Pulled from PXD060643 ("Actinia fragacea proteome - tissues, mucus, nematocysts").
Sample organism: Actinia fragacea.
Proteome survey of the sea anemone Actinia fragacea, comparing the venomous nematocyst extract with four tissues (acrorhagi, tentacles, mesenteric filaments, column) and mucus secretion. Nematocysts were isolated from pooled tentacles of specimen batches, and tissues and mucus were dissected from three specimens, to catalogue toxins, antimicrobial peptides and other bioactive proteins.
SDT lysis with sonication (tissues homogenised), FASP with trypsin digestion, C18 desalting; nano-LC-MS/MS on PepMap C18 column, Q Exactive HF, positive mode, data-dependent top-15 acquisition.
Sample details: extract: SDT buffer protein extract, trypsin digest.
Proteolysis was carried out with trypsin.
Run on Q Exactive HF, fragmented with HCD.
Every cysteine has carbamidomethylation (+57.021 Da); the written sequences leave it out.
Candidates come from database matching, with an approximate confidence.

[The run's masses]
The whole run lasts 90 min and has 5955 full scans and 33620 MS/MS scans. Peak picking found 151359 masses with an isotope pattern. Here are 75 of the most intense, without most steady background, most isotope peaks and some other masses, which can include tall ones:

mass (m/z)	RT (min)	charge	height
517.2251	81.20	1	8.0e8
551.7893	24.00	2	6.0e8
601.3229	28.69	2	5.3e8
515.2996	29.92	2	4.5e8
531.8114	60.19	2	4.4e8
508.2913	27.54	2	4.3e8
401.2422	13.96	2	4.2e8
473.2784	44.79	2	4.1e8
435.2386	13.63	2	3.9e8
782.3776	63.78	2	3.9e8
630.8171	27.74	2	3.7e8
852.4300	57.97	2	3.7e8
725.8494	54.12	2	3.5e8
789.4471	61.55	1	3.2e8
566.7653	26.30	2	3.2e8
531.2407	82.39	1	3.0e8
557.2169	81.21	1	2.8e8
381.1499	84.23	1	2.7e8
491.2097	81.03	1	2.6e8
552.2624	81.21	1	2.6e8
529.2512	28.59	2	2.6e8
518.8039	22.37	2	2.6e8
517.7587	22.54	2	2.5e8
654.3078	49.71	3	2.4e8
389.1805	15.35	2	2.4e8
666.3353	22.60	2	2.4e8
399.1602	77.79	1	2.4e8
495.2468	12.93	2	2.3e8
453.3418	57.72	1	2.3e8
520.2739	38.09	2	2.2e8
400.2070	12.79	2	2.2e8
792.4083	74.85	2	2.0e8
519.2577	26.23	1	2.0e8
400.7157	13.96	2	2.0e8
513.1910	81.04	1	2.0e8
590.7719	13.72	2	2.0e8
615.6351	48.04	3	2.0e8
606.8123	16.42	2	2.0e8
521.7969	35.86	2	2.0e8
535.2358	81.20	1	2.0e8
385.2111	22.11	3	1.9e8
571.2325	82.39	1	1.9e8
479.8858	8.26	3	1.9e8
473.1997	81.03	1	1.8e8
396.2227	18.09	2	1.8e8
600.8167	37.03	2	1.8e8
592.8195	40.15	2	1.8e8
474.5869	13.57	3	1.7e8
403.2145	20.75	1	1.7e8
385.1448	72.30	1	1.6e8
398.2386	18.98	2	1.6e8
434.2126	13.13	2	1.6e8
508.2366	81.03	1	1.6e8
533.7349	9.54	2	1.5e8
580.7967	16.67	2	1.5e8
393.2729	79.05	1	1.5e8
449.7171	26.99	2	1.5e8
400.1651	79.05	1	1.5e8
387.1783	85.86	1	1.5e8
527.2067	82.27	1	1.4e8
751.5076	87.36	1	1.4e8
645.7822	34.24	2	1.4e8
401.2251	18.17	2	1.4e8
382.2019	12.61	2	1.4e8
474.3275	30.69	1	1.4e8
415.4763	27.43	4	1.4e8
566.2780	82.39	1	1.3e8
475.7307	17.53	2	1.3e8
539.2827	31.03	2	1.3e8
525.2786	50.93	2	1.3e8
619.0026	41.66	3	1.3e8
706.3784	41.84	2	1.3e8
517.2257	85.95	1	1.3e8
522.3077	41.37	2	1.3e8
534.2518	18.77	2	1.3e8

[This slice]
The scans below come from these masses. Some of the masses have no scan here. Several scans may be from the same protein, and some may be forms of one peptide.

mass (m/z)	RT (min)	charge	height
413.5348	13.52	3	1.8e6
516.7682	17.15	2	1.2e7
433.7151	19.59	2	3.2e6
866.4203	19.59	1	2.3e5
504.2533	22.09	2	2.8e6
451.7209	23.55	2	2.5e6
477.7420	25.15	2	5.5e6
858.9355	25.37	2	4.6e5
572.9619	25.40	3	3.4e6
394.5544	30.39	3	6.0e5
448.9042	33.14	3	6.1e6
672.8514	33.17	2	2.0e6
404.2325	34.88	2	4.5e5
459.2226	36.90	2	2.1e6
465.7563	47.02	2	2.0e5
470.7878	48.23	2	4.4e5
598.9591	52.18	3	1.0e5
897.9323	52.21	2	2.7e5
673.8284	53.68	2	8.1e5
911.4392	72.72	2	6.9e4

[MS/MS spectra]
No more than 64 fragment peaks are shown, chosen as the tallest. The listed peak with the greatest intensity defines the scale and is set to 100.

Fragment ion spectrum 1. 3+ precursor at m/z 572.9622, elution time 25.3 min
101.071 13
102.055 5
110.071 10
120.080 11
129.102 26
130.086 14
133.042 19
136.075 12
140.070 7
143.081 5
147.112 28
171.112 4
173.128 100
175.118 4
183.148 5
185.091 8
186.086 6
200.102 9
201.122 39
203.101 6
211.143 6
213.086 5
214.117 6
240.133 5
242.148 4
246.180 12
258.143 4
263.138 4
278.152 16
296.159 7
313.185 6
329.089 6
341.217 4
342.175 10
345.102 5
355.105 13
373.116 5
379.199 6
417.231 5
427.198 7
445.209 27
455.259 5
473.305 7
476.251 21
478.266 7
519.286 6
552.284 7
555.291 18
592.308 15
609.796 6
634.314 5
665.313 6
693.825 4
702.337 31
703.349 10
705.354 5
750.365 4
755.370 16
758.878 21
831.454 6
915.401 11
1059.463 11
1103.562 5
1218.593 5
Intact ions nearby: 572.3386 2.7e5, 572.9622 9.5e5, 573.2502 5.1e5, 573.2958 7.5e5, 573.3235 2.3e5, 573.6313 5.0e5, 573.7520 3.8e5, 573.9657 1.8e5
Top hit: SLLGQDGSQKDDVQVK - secure
Assignments: {"101.071": "Imm-Q", "129.102": "y_1-H2O", "130.086": "y_1-NH3", "147.112": "y_1", "171.112": "internal LG", "173.128": "a_2", "186.086": "internal GQ", "201.122": "b_2", "246.180": "y_2", "473.305": "y_4", "552.284": "y_10^2+", "609.796": "y_11^2+", "665.313": "y_12-NH3^2+", "693.825": "y_13-NH3^2+", "702.337": "y_13^2+", "750.365": "y_14-NH3^2+", "758.878": "y_14^2+", "831.454": "y_7", "1103.562": "y_10", "1218.593": "y_11"}

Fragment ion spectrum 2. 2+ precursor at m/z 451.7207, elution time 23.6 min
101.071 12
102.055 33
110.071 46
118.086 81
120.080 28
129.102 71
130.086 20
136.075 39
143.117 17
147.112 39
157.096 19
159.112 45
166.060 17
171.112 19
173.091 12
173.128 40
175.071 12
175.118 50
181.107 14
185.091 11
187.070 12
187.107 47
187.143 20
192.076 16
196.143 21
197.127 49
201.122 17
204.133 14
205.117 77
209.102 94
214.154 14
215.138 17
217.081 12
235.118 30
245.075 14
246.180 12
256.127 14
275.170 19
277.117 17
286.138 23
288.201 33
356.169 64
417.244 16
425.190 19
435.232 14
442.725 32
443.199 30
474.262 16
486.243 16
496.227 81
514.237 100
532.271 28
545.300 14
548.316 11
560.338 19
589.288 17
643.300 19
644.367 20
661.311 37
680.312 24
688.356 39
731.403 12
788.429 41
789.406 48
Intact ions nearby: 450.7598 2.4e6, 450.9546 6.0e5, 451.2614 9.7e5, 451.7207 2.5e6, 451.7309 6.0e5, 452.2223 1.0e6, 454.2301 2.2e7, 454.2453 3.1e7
Top hit: AHFSAPSSV - secure
Assignments: {"110.071": "Imm-H", "118.086": "y_1", "120.080": "Imm-F", "181.107": "a_2", "187.107": "y_2-H2O", "205.117": "y_2", "209.102": "b_2", "256.127": "internal SAP", "356.169": "b_3", "425.190": "b_4-H2O", "443.199": "b_4", "486.243": "a_5", "496.227": "b_5-H2O", "514.237": "b_5", "680.312": "b_7-H2O"}

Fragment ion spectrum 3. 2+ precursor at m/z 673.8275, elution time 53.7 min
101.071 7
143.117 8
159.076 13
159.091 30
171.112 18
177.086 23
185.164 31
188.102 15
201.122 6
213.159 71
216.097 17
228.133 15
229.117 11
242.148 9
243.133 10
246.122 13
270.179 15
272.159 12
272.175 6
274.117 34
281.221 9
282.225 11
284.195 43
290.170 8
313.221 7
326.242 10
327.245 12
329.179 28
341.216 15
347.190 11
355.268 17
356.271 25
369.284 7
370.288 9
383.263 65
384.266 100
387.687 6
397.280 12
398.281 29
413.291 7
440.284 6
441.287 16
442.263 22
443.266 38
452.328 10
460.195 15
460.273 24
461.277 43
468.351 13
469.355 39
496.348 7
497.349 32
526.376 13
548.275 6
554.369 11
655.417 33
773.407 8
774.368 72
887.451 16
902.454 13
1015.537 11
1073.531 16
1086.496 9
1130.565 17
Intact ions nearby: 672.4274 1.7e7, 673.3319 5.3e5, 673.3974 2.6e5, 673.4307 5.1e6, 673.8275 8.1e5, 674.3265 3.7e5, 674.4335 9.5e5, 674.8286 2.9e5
Top hit: SWWLPETGSQR - probable
Assignments: {"101.071": "Imm-Q", "159.091": "Imm-W", "246.122": "a_2", "274.117": "b_2", "387.687": "y_7^2+", "460.195": "b_3", "548.275": "y_5", "774.368": "y_7", "887.451": "y_8", "1073.531": "y_9"}

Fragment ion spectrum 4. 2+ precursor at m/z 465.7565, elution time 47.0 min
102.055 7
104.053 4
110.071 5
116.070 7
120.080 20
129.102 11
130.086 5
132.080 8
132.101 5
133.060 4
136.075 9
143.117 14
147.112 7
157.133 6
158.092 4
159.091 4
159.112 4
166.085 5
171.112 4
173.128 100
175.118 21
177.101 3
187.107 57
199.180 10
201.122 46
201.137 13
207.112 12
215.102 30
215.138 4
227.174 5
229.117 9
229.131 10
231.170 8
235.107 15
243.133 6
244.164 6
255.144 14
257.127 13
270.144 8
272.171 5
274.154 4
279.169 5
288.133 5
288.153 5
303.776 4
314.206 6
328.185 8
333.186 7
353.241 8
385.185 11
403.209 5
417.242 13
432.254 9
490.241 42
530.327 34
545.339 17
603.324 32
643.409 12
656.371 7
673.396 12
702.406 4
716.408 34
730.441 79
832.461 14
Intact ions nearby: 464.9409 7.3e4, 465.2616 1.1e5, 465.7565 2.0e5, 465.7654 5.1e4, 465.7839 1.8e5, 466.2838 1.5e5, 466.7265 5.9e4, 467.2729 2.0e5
Top hit: DVLLSMPR - secure
Assignments: {"104.053": "Imm-M", "158.092": "y_1-NH3", "175.118": "y_1", "187.107": "a_2", "215.102": "b_2", "255.144": "y_2-NH3", "272.171": "y_2", "314.206": "internal LLS", "328.185": "b_3", "403.209": "y_3", "490.241": "y_4", "603.324": "y_5", "716.408": "y_6"}

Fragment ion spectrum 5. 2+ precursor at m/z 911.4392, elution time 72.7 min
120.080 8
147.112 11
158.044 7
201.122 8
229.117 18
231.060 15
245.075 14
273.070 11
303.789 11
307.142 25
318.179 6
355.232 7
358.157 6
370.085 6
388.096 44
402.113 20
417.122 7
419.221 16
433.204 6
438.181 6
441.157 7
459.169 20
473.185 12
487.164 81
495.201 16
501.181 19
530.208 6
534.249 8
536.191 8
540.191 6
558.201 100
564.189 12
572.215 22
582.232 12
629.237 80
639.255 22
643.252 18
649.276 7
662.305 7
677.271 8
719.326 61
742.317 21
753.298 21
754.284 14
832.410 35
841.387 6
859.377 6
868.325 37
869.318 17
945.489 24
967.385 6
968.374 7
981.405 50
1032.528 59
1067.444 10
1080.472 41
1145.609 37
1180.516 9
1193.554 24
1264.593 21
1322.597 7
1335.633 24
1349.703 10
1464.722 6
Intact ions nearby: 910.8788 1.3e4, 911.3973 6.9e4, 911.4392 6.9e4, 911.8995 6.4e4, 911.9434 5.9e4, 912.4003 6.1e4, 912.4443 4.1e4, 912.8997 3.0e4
Top hit: IDEDGFLSLLGQDGSQK - secure
Assignments: {"120.080": "Imm-F", "147.112": "y_1", "201.122": "a_2", "229.117": "b_2", "318.179": "internal GFL", "358.157": "b_3", "417.122": "internal DEDG", "419.221": "y_4", "433.204": "internal DGFL", "473.185": "b_4", "530.208": "b_5", "534.249": "y_5", "649.276": "a_6", "662.305": "y_6", "677.271": "b_6", "719.326": "y_7", "832.410": "y_8", "859.377": "b_8-H2O", "945.489": "y_9", "1032.528": "y_10", "1145.609": "y_11", "1349.703": "y_13", "1464.722": "y_14"}

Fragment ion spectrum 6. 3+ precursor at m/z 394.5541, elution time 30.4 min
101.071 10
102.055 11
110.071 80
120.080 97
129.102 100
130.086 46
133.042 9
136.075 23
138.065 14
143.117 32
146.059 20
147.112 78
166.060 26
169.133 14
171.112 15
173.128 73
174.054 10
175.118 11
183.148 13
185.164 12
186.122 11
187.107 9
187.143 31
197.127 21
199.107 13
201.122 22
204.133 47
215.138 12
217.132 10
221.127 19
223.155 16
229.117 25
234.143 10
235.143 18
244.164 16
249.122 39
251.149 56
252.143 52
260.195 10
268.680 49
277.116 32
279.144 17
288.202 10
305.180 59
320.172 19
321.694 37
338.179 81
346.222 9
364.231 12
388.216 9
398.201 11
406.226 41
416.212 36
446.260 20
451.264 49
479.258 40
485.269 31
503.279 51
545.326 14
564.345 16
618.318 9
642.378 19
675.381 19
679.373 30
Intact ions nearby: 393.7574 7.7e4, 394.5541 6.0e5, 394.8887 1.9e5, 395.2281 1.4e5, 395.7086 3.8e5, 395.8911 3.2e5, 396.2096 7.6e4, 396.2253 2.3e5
Top hit: SIHLLDPTTGK - secure
Assignments: {"110.071": "Imm-H", "129.102": "y_1-H2O", "130.086": "y_1-NH3", "147.112": "y_1", "171.112": "internal PT-CO", "173.128": "a_2", "186.122": "y_2-H2O", "187.107": "y_2-NH3", "199.107": "internal PT", "201.122": "b_2", "204.133": "y_2", "217.132": "b_4-H2O^2+", "223.155": "internal IH-CO", "229.117": "internal LD", "251.149": "internal IH", "252.143": "y_5^2+", "305.180": "y_3", "320.172": "b_3-H2O", "338.179": "b_3", "364.231": "internal IHL", "388.216": "y_4-H2O", "406.226": "y_4", "451.264": "b_4", "479.258": "internal HLLD", "485.269": "y_5-H2O", "503.279": "y_5", "564.345": "b_5", "679.373": "b_6"}

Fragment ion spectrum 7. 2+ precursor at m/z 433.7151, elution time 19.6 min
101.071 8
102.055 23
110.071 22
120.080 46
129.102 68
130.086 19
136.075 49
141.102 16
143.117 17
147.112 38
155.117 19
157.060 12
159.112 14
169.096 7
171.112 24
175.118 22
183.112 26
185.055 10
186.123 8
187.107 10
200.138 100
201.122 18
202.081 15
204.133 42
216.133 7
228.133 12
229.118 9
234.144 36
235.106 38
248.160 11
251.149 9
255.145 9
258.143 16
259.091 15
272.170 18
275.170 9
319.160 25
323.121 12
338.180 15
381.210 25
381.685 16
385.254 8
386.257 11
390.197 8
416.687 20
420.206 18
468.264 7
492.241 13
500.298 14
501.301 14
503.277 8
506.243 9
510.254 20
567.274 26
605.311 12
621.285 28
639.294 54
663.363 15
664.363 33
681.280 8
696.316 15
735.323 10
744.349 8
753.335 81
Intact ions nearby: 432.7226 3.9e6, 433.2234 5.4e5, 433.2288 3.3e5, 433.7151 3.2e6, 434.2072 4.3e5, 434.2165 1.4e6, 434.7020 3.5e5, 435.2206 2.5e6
Top hit: NIEEFSK - probable
Assignments: {"102.055": "Imm-E", "120.080": "Imm-F", "129.102": "y_1-H2O", "130.086": "y_1-NH3", "147.112": "y_1", "200.138": "a_2", "216.133": "y_2-H2O", "228.133": "b_2", "234.144": "y_2", "381.210": "y_3", "492.241": "y_4-H2O", "510.254": "y_4", "621.285": "y_5-H2O", "639.294": "y_5"}

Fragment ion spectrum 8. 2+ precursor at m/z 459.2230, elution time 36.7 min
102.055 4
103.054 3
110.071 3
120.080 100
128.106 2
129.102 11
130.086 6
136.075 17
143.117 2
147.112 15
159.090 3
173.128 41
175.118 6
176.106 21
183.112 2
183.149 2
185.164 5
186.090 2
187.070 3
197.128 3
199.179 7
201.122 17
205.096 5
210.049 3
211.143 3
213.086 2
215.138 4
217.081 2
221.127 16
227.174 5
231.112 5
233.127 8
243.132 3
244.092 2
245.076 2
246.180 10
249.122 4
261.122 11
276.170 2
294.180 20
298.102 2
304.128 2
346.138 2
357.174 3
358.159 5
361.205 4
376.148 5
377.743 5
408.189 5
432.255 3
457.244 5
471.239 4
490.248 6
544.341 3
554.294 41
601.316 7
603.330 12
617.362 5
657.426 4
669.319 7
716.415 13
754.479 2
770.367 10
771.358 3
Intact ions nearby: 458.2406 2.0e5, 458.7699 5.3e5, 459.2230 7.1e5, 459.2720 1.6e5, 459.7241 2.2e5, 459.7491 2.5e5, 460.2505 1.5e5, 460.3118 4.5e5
Top hit: FTDPYFK - secure
Assignments: {"120.080": "Imm-F", "129.102": "y_1-H2O", "130.086": "y_1-NH3", "136.075": "Imm-Y", "147.112": "y_1", "213.086": "internal DP", "217.081": "internal TD", "221.127": "a_2", "231.112": "b_2-H2O", "233.127": "internal PY-CO", "249.122": "b_2", "261.122": "internal PY", "276.170": "y_2-H2O", "294.180": "y_2", "346.138": "b_3-H2O", "376.148": "internal DPY", "408.189": "internal PYF", "457.244": "y_3", "554.294": "y_4", "669.319": "y_5", "770.367": "y_6"}

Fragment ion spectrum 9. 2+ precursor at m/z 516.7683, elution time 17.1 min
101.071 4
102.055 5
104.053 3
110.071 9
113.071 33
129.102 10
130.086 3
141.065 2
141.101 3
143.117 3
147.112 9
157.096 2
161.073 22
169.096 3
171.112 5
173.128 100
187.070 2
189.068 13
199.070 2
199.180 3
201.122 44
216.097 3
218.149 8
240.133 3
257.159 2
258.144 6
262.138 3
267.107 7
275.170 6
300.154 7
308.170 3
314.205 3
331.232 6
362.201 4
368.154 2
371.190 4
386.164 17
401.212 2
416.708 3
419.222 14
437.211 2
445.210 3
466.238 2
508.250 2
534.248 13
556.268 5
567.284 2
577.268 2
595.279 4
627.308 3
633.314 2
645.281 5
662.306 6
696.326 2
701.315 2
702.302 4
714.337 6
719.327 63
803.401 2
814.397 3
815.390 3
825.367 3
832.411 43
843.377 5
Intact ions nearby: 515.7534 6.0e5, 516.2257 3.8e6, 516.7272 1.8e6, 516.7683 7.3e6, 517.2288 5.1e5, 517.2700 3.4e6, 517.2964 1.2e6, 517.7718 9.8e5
Against scan 1, the neutral mass is about 684.34 Da lighter. Shared peaks include that scan's b_2 and y_1. Moved by the same mass, divided by the ion's charge: that scan's y_10 to 419.222 (y_4 here), y_11 to 534.248 (y_5 here), y_14^2+ to 416.708 (y_8^2+ here).
Top hit: SLLGQDGSQK - secure
Assignments: {"101.071": "Imm-Q", "129.102": "y_1-H2O", "130.086": "y_1-NH3", "143.117": "internal LG-CO", "147.112": "y_1", "171.112": "internal LG", "173.128": "a_2", "201.122": "b_2", "216.097": "internal SQ", "257.159": "y_2-H2O", "258.144": "y_2-NH3", "275.170": "y_2", "314.205": "b_3", "362.201": "y_3", "401.212": "y_4-H2O", "416.708": "y_8^2+", "419.222": "y_4", "508.250": "prec-NH3^2+", "534.248": "y_5", "645.281": "y_6-NH3", "662.306": "y_6", "701.315": "y_7-H2O", "702.302": "y_7-NH3", "719.327": "y_7", "814.397": "y_8-H2O", "815.390": "y_8-NH3", "832.411": "y_8"}

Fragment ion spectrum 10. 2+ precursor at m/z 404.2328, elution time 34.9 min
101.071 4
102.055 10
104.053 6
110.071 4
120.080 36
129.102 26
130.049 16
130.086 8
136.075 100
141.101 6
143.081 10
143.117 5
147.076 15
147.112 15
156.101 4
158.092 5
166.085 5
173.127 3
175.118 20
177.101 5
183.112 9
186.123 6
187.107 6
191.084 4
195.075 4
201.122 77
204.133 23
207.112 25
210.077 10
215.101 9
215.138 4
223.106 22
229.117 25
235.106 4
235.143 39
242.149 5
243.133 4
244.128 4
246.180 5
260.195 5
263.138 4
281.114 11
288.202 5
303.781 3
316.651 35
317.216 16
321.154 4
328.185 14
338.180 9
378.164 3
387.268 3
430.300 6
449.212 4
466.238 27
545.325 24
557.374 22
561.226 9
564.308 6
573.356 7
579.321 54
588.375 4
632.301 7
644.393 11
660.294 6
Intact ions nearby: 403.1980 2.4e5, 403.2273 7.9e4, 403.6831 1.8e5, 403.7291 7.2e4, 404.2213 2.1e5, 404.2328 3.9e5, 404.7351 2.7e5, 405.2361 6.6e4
Top hit: YVDILGK - secure
Assignments: {"129.102": "y_1-H2O", "130.086": "y_1-NH3", "136.075": "Imm-Y", "147.112": "y_1", "186.123": "y_2-H2O", "187.107": "y_2-NH3", "204.133": "y_2", "235.143": "a_2", "263.138": "b_2", "317.216": "y_3", "328.185": "internal VDI", "378.164": "b_3", "430.300": "y_4", "545.325": "y_5", "644.393": "y_6"}

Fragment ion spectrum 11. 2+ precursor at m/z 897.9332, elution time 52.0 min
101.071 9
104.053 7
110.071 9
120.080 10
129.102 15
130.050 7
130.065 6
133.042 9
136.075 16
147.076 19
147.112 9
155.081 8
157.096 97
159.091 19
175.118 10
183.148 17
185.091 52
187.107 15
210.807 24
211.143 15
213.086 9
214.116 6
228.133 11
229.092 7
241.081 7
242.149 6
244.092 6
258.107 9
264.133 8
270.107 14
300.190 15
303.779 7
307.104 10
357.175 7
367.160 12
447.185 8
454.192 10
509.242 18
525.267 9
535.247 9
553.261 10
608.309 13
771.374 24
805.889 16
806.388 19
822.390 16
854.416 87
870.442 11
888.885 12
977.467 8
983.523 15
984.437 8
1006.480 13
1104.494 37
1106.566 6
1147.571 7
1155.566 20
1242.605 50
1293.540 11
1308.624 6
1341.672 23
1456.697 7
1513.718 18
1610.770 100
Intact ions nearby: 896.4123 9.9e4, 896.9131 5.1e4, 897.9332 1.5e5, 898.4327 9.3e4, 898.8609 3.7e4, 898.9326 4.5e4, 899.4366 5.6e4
Top hit: SPPGDVSGDLVYVNYGR - secure
Assignments: {"136.075": "Imm-Y", "155.081": "internal PG", "157.096": "a_2", "175.118": "y_1", "185.091": "b_2", "187.107": "internal VS", "214.116": "internal VN", "264.133": "b_3-H2O", "270.107": "internal PGD", "367.160": "internal PPGD", "454.192": "b_5", "509.242": "y_4", "525.267": "a_6", "535.247": "b_6-H2O", "553.261": "b_6", "608.309": "y_5", "771.374": "y_6", "805.889": "y_15^2+", "806.388": "y_15^2+ isotope", "854.416": "y_16^2+", "870.442": "y_7", "983.523": "y_8", "1006.480": "b_11-H2O", "1155.566": "y_10", "1242.605": "y_11", "1341.672": "y_12", "1456.697": "y_13", "1513.718": "y_14", "1610.770": "y_15"}

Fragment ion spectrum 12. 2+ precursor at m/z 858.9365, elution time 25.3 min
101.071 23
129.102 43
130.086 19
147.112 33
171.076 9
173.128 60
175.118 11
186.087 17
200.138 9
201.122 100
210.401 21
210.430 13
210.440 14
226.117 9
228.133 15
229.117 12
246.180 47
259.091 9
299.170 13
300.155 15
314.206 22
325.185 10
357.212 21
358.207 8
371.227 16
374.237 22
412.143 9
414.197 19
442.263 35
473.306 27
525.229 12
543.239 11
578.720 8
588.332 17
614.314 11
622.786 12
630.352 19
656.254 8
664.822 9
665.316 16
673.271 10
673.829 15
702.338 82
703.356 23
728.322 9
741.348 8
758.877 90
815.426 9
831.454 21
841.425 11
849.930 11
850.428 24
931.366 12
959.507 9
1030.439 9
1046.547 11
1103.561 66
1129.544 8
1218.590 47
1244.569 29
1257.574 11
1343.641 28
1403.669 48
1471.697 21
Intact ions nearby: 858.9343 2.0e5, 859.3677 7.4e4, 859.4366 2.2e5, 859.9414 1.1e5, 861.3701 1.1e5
The same neutral mass as scan 1, at another charge and at about the same time. The peaks in common include that scan's y_1, y_2, y_4, y_7, y_10, y_11, y_13^2+ and y_14^2+.
Top hit: SLLGQDGSQKDDVQVK - secure
Assignments: {"101.071": "Imm-Q", "129.102": "y_1-H2O", "130.086": "y_1-NH3", "147.112": "y_1", "173.128": "a_2", "186.087": "internal GQ", "200.138": "internal VQ-CO", "201.122": "b_2", "228.133": "internal VQ", "246.180": "y_2", "299.170": "internal LGQ", "314.206": "b_3", "357.212": "y_3-NH3", "371.227": "b_4", "374.237": "y_3", "414.197": "internal LGQD", "473.306": "y_4", "588.332": "y_5", "614.314": "b_6", "622.786": "b_12^2+", "664.822": "y_12-H2O^2+", "665.316": "y_12-NH3^2+", "673.829": "y_12^2+", "702.338": "y_13^2+", "703.356": "y_6", "758.877": "y_14^2+", "815.426": "y_15^2+", "831.454": "y_7", "849.930": "prec-H2O^2+", "850.428": "prec-NH3^2+", "959.507": "y_8", "1046.547": "y_9", "1103.561": "y_10", "1129.544": "b_11", "1218.590": "y_11", "1244.569": "b_12", "1343.641": "b_13", "1403.669": "y_13", "1471.697": "b_14"}

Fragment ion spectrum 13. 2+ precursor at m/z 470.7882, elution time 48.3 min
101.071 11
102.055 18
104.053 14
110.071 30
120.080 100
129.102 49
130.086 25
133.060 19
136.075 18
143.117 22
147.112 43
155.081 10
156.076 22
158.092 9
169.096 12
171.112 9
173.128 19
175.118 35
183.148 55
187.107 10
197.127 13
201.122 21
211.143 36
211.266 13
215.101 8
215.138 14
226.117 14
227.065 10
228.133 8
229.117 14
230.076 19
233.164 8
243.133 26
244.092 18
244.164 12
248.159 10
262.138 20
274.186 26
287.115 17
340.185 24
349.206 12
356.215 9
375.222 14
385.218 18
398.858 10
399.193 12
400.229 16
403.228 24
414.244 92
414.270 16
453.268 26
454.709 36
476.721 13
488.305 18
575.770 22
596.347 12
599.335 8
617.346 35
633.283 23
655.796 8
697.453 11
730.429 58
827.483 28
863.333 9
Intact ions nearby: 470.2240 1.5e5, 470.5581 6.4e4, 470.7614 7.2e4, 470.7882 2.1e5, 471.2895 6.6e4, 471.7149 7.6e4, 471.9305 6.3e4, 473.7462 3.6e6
Top hit: LPEIVELK - favoured
Assignments: {"102.055": "Imm-E", "129.102": "y_1-H2O", "130.086": "y_1-NH3", "147.112": "y_1", "183.148": "a_2", "211.143": "b_2", "340.185": "b_3", "414.244": "y_7^2+", "453.268": "b_4", "488.305": "y_4", "730.429": "y_6", "827.483": "y_7"}

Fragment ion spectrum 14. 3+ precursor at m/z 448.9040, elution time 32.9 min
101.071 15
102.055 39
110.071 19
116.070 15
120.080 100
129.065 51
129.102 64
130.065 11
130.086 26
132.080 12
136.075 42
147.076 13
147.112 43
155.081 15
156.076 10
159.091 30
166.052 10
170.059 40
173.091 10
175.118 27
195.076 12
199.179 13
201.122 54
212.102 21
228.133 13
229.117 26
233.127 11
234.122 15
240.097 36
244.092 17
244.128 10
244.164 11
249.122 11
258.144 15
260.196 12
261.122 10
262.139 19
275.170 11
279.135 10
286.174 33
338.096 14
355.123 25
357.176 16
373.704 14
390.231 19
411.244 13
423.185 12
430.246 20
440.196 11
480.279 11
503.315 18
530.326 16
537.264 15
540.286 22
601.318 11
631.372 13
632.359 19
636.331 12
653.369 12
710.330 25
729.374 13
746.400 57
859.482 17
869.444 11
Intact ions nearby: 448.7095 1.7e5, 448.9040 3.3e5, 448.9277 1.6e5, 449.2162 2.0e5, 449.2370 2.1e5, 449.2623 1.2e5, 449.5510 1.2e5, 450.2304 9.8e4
Top hit: EQDLINEIKDK - secure
Assignments: {"101.071": "Imm-Q", "102.055": "a_1", "129.102": "y_1-H2O", "130.086": "y_1-NH3", "147.112": "y_1", "240.097": "b_2-H2O", "244.128": "y_2-H2O", "262.139": "y_2", "355.123": "b_3-H2O", "357.176": "internal QDL", "373.704": "y_6^2+", "390.231": "y_3", "430.246": "y_7^2+", "503.315": "y_4", "632.359": "y_5", "729.374": "y_6-NH3", "746.400": "y_6", "859.482": "y_7"}

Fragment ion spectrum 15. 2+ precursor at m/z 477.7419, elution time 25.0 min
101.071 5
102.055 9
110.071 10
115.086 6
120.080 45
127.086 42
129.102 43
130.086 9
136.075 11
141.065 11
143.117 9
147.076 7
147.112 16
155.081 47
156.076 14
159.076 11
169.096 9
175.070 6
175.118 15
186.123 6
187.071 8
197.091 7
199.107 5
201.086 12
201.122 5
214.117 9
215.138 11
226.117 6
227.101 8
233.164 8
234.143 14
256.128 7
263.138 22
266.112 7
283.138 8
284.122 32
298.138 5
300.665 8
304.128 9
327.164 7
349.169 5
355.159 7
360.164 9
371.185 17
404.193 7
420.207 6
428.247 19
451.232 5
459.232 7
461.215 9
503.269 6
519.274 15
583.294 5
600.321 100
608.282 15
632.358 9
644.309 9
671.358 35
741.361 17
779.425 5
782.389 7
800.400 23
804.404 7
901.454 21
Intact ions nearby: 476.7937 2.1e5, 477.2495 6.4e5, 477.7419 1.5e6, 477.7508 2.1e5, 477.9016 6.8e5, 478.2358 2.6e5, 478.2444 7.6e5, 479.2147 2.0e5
Top hit: GPEAPAAWR - secure
Assignments: {"102.055": "Imm-E", "127.086": "a_2", "155.081": "b_2", "175.118": "y_1", "256.128": "a_3", "266.112": "b_3-H2O", "284.122": "b_3", "298.138": "internal PEA", "300.665": "y_5^2+", "327.164": "a_4", "355.159": "b_4", "503.269": "y_4", "583.294": "y_5-NH3", "600.321": "y_5", "671.358": "y_6", "782.389": "y_7-H2O", "800.400": "y_7"}

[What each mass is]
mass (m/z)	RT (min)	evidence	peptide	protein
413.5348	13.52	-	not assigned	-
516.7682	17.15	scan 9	SLLGQDGSQK	Eukaryotic translation initiation factor 5A (A0A6P8HHL6)
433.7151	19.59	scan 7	NIEEFSK	glutamate carboxypeptidase II (A0A6P8IWW8)
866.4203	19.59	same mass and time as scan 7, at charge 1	NIEEFSK	glutamate carboxypeptidase II (A0A6P8IWW8)
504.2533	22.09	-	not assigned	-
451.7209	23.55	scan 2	AHFSAPSSV	60S ribosomal protein L26-like (A0A6P8H2F9)
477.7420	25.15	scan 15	GPEAPAAWR	glutamate carboxypeptidase II (A0A6P8IWW8)
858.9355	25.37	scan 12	SLLGQDGSQKDDVQVK	Eukaryotic translation initiation factor 5A (A0A6P8HHL6)
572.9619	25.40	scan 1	SLLGQDGSQKDDVQVK	Eukaryotic translation initiation factor 5A (A0A6P8HHL6)
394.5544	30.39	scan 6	SIHLLDPTTGK	Regucalcin (A0A6P8IXH6)
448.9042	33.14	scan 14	EQDLINEIKDK	Eukaryotic translation initiation factor 5A (A0A6P8HHL6)
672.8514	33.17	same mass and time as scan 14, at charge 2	EQDLINEIKDK	Eukaryotic translation initiation factor 5A (A0A6P8HHL6)
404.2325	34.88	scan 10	YVDILGK	Regucalcin (A0A6P8IXH6)
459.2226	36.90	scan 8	FTDPYFK	glutamate carboxypeptidase II (A0A6P8IWW8)
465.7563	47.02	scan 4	DVLLSMPR	glutamate carboxypeptidase II (A0A6P8IWW8)
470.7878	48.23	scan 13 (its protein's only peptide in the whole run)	LPEIVELK (uncertain)	serine C-palmitoyltransferase (A0A6P8HY44), if the peptide is right (rests on one peptide)
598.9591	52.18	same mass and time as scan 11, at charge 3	SPPGDVSGDLVYVNYGR	glutamate carboxypeptidase II (A0A6P8IWW8)
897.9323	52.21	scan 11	SPPGDVSGDLVYVNYGR	glutamate carboxypeptidase II (A0A6P8IWW8)
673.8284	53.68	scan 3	SWWLPETGSQR	glutamate carboxypeptidase II (A0A6P8IWW8)
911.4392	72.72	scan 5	IDEDGFLSLLGQDGSQK	Eukaryotic translation initiation factor 5A (A0A6P8HHL6)

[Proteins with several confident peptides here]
- Scans 1, 5, 9, 12 and 14: 4 peptides of Eukaryotic translation initiation factor 5A (LOC116291404, A0A6P8HHL6, Actinia tenebrosa). These scans cover residues 92-125 of its 154 residues.
- Scans 3, 4, 7, 8, 11 and 15: 6 peptides of glutamate carboxypeptidase II (LOC116305801, A0A6P8IWW8, Actinia tenebrosa). These scans cover residues 84-90, 128-135, 180-196, 260-270, 324-332 and 568-574 of its 747 residues.
- Scans 6 and 10: 2 peptides of Regucalcin (LOC116305992, A0A6P8IXH6, Actinia tenebrosa). These scans cover residues 31-48 of its 300 residues.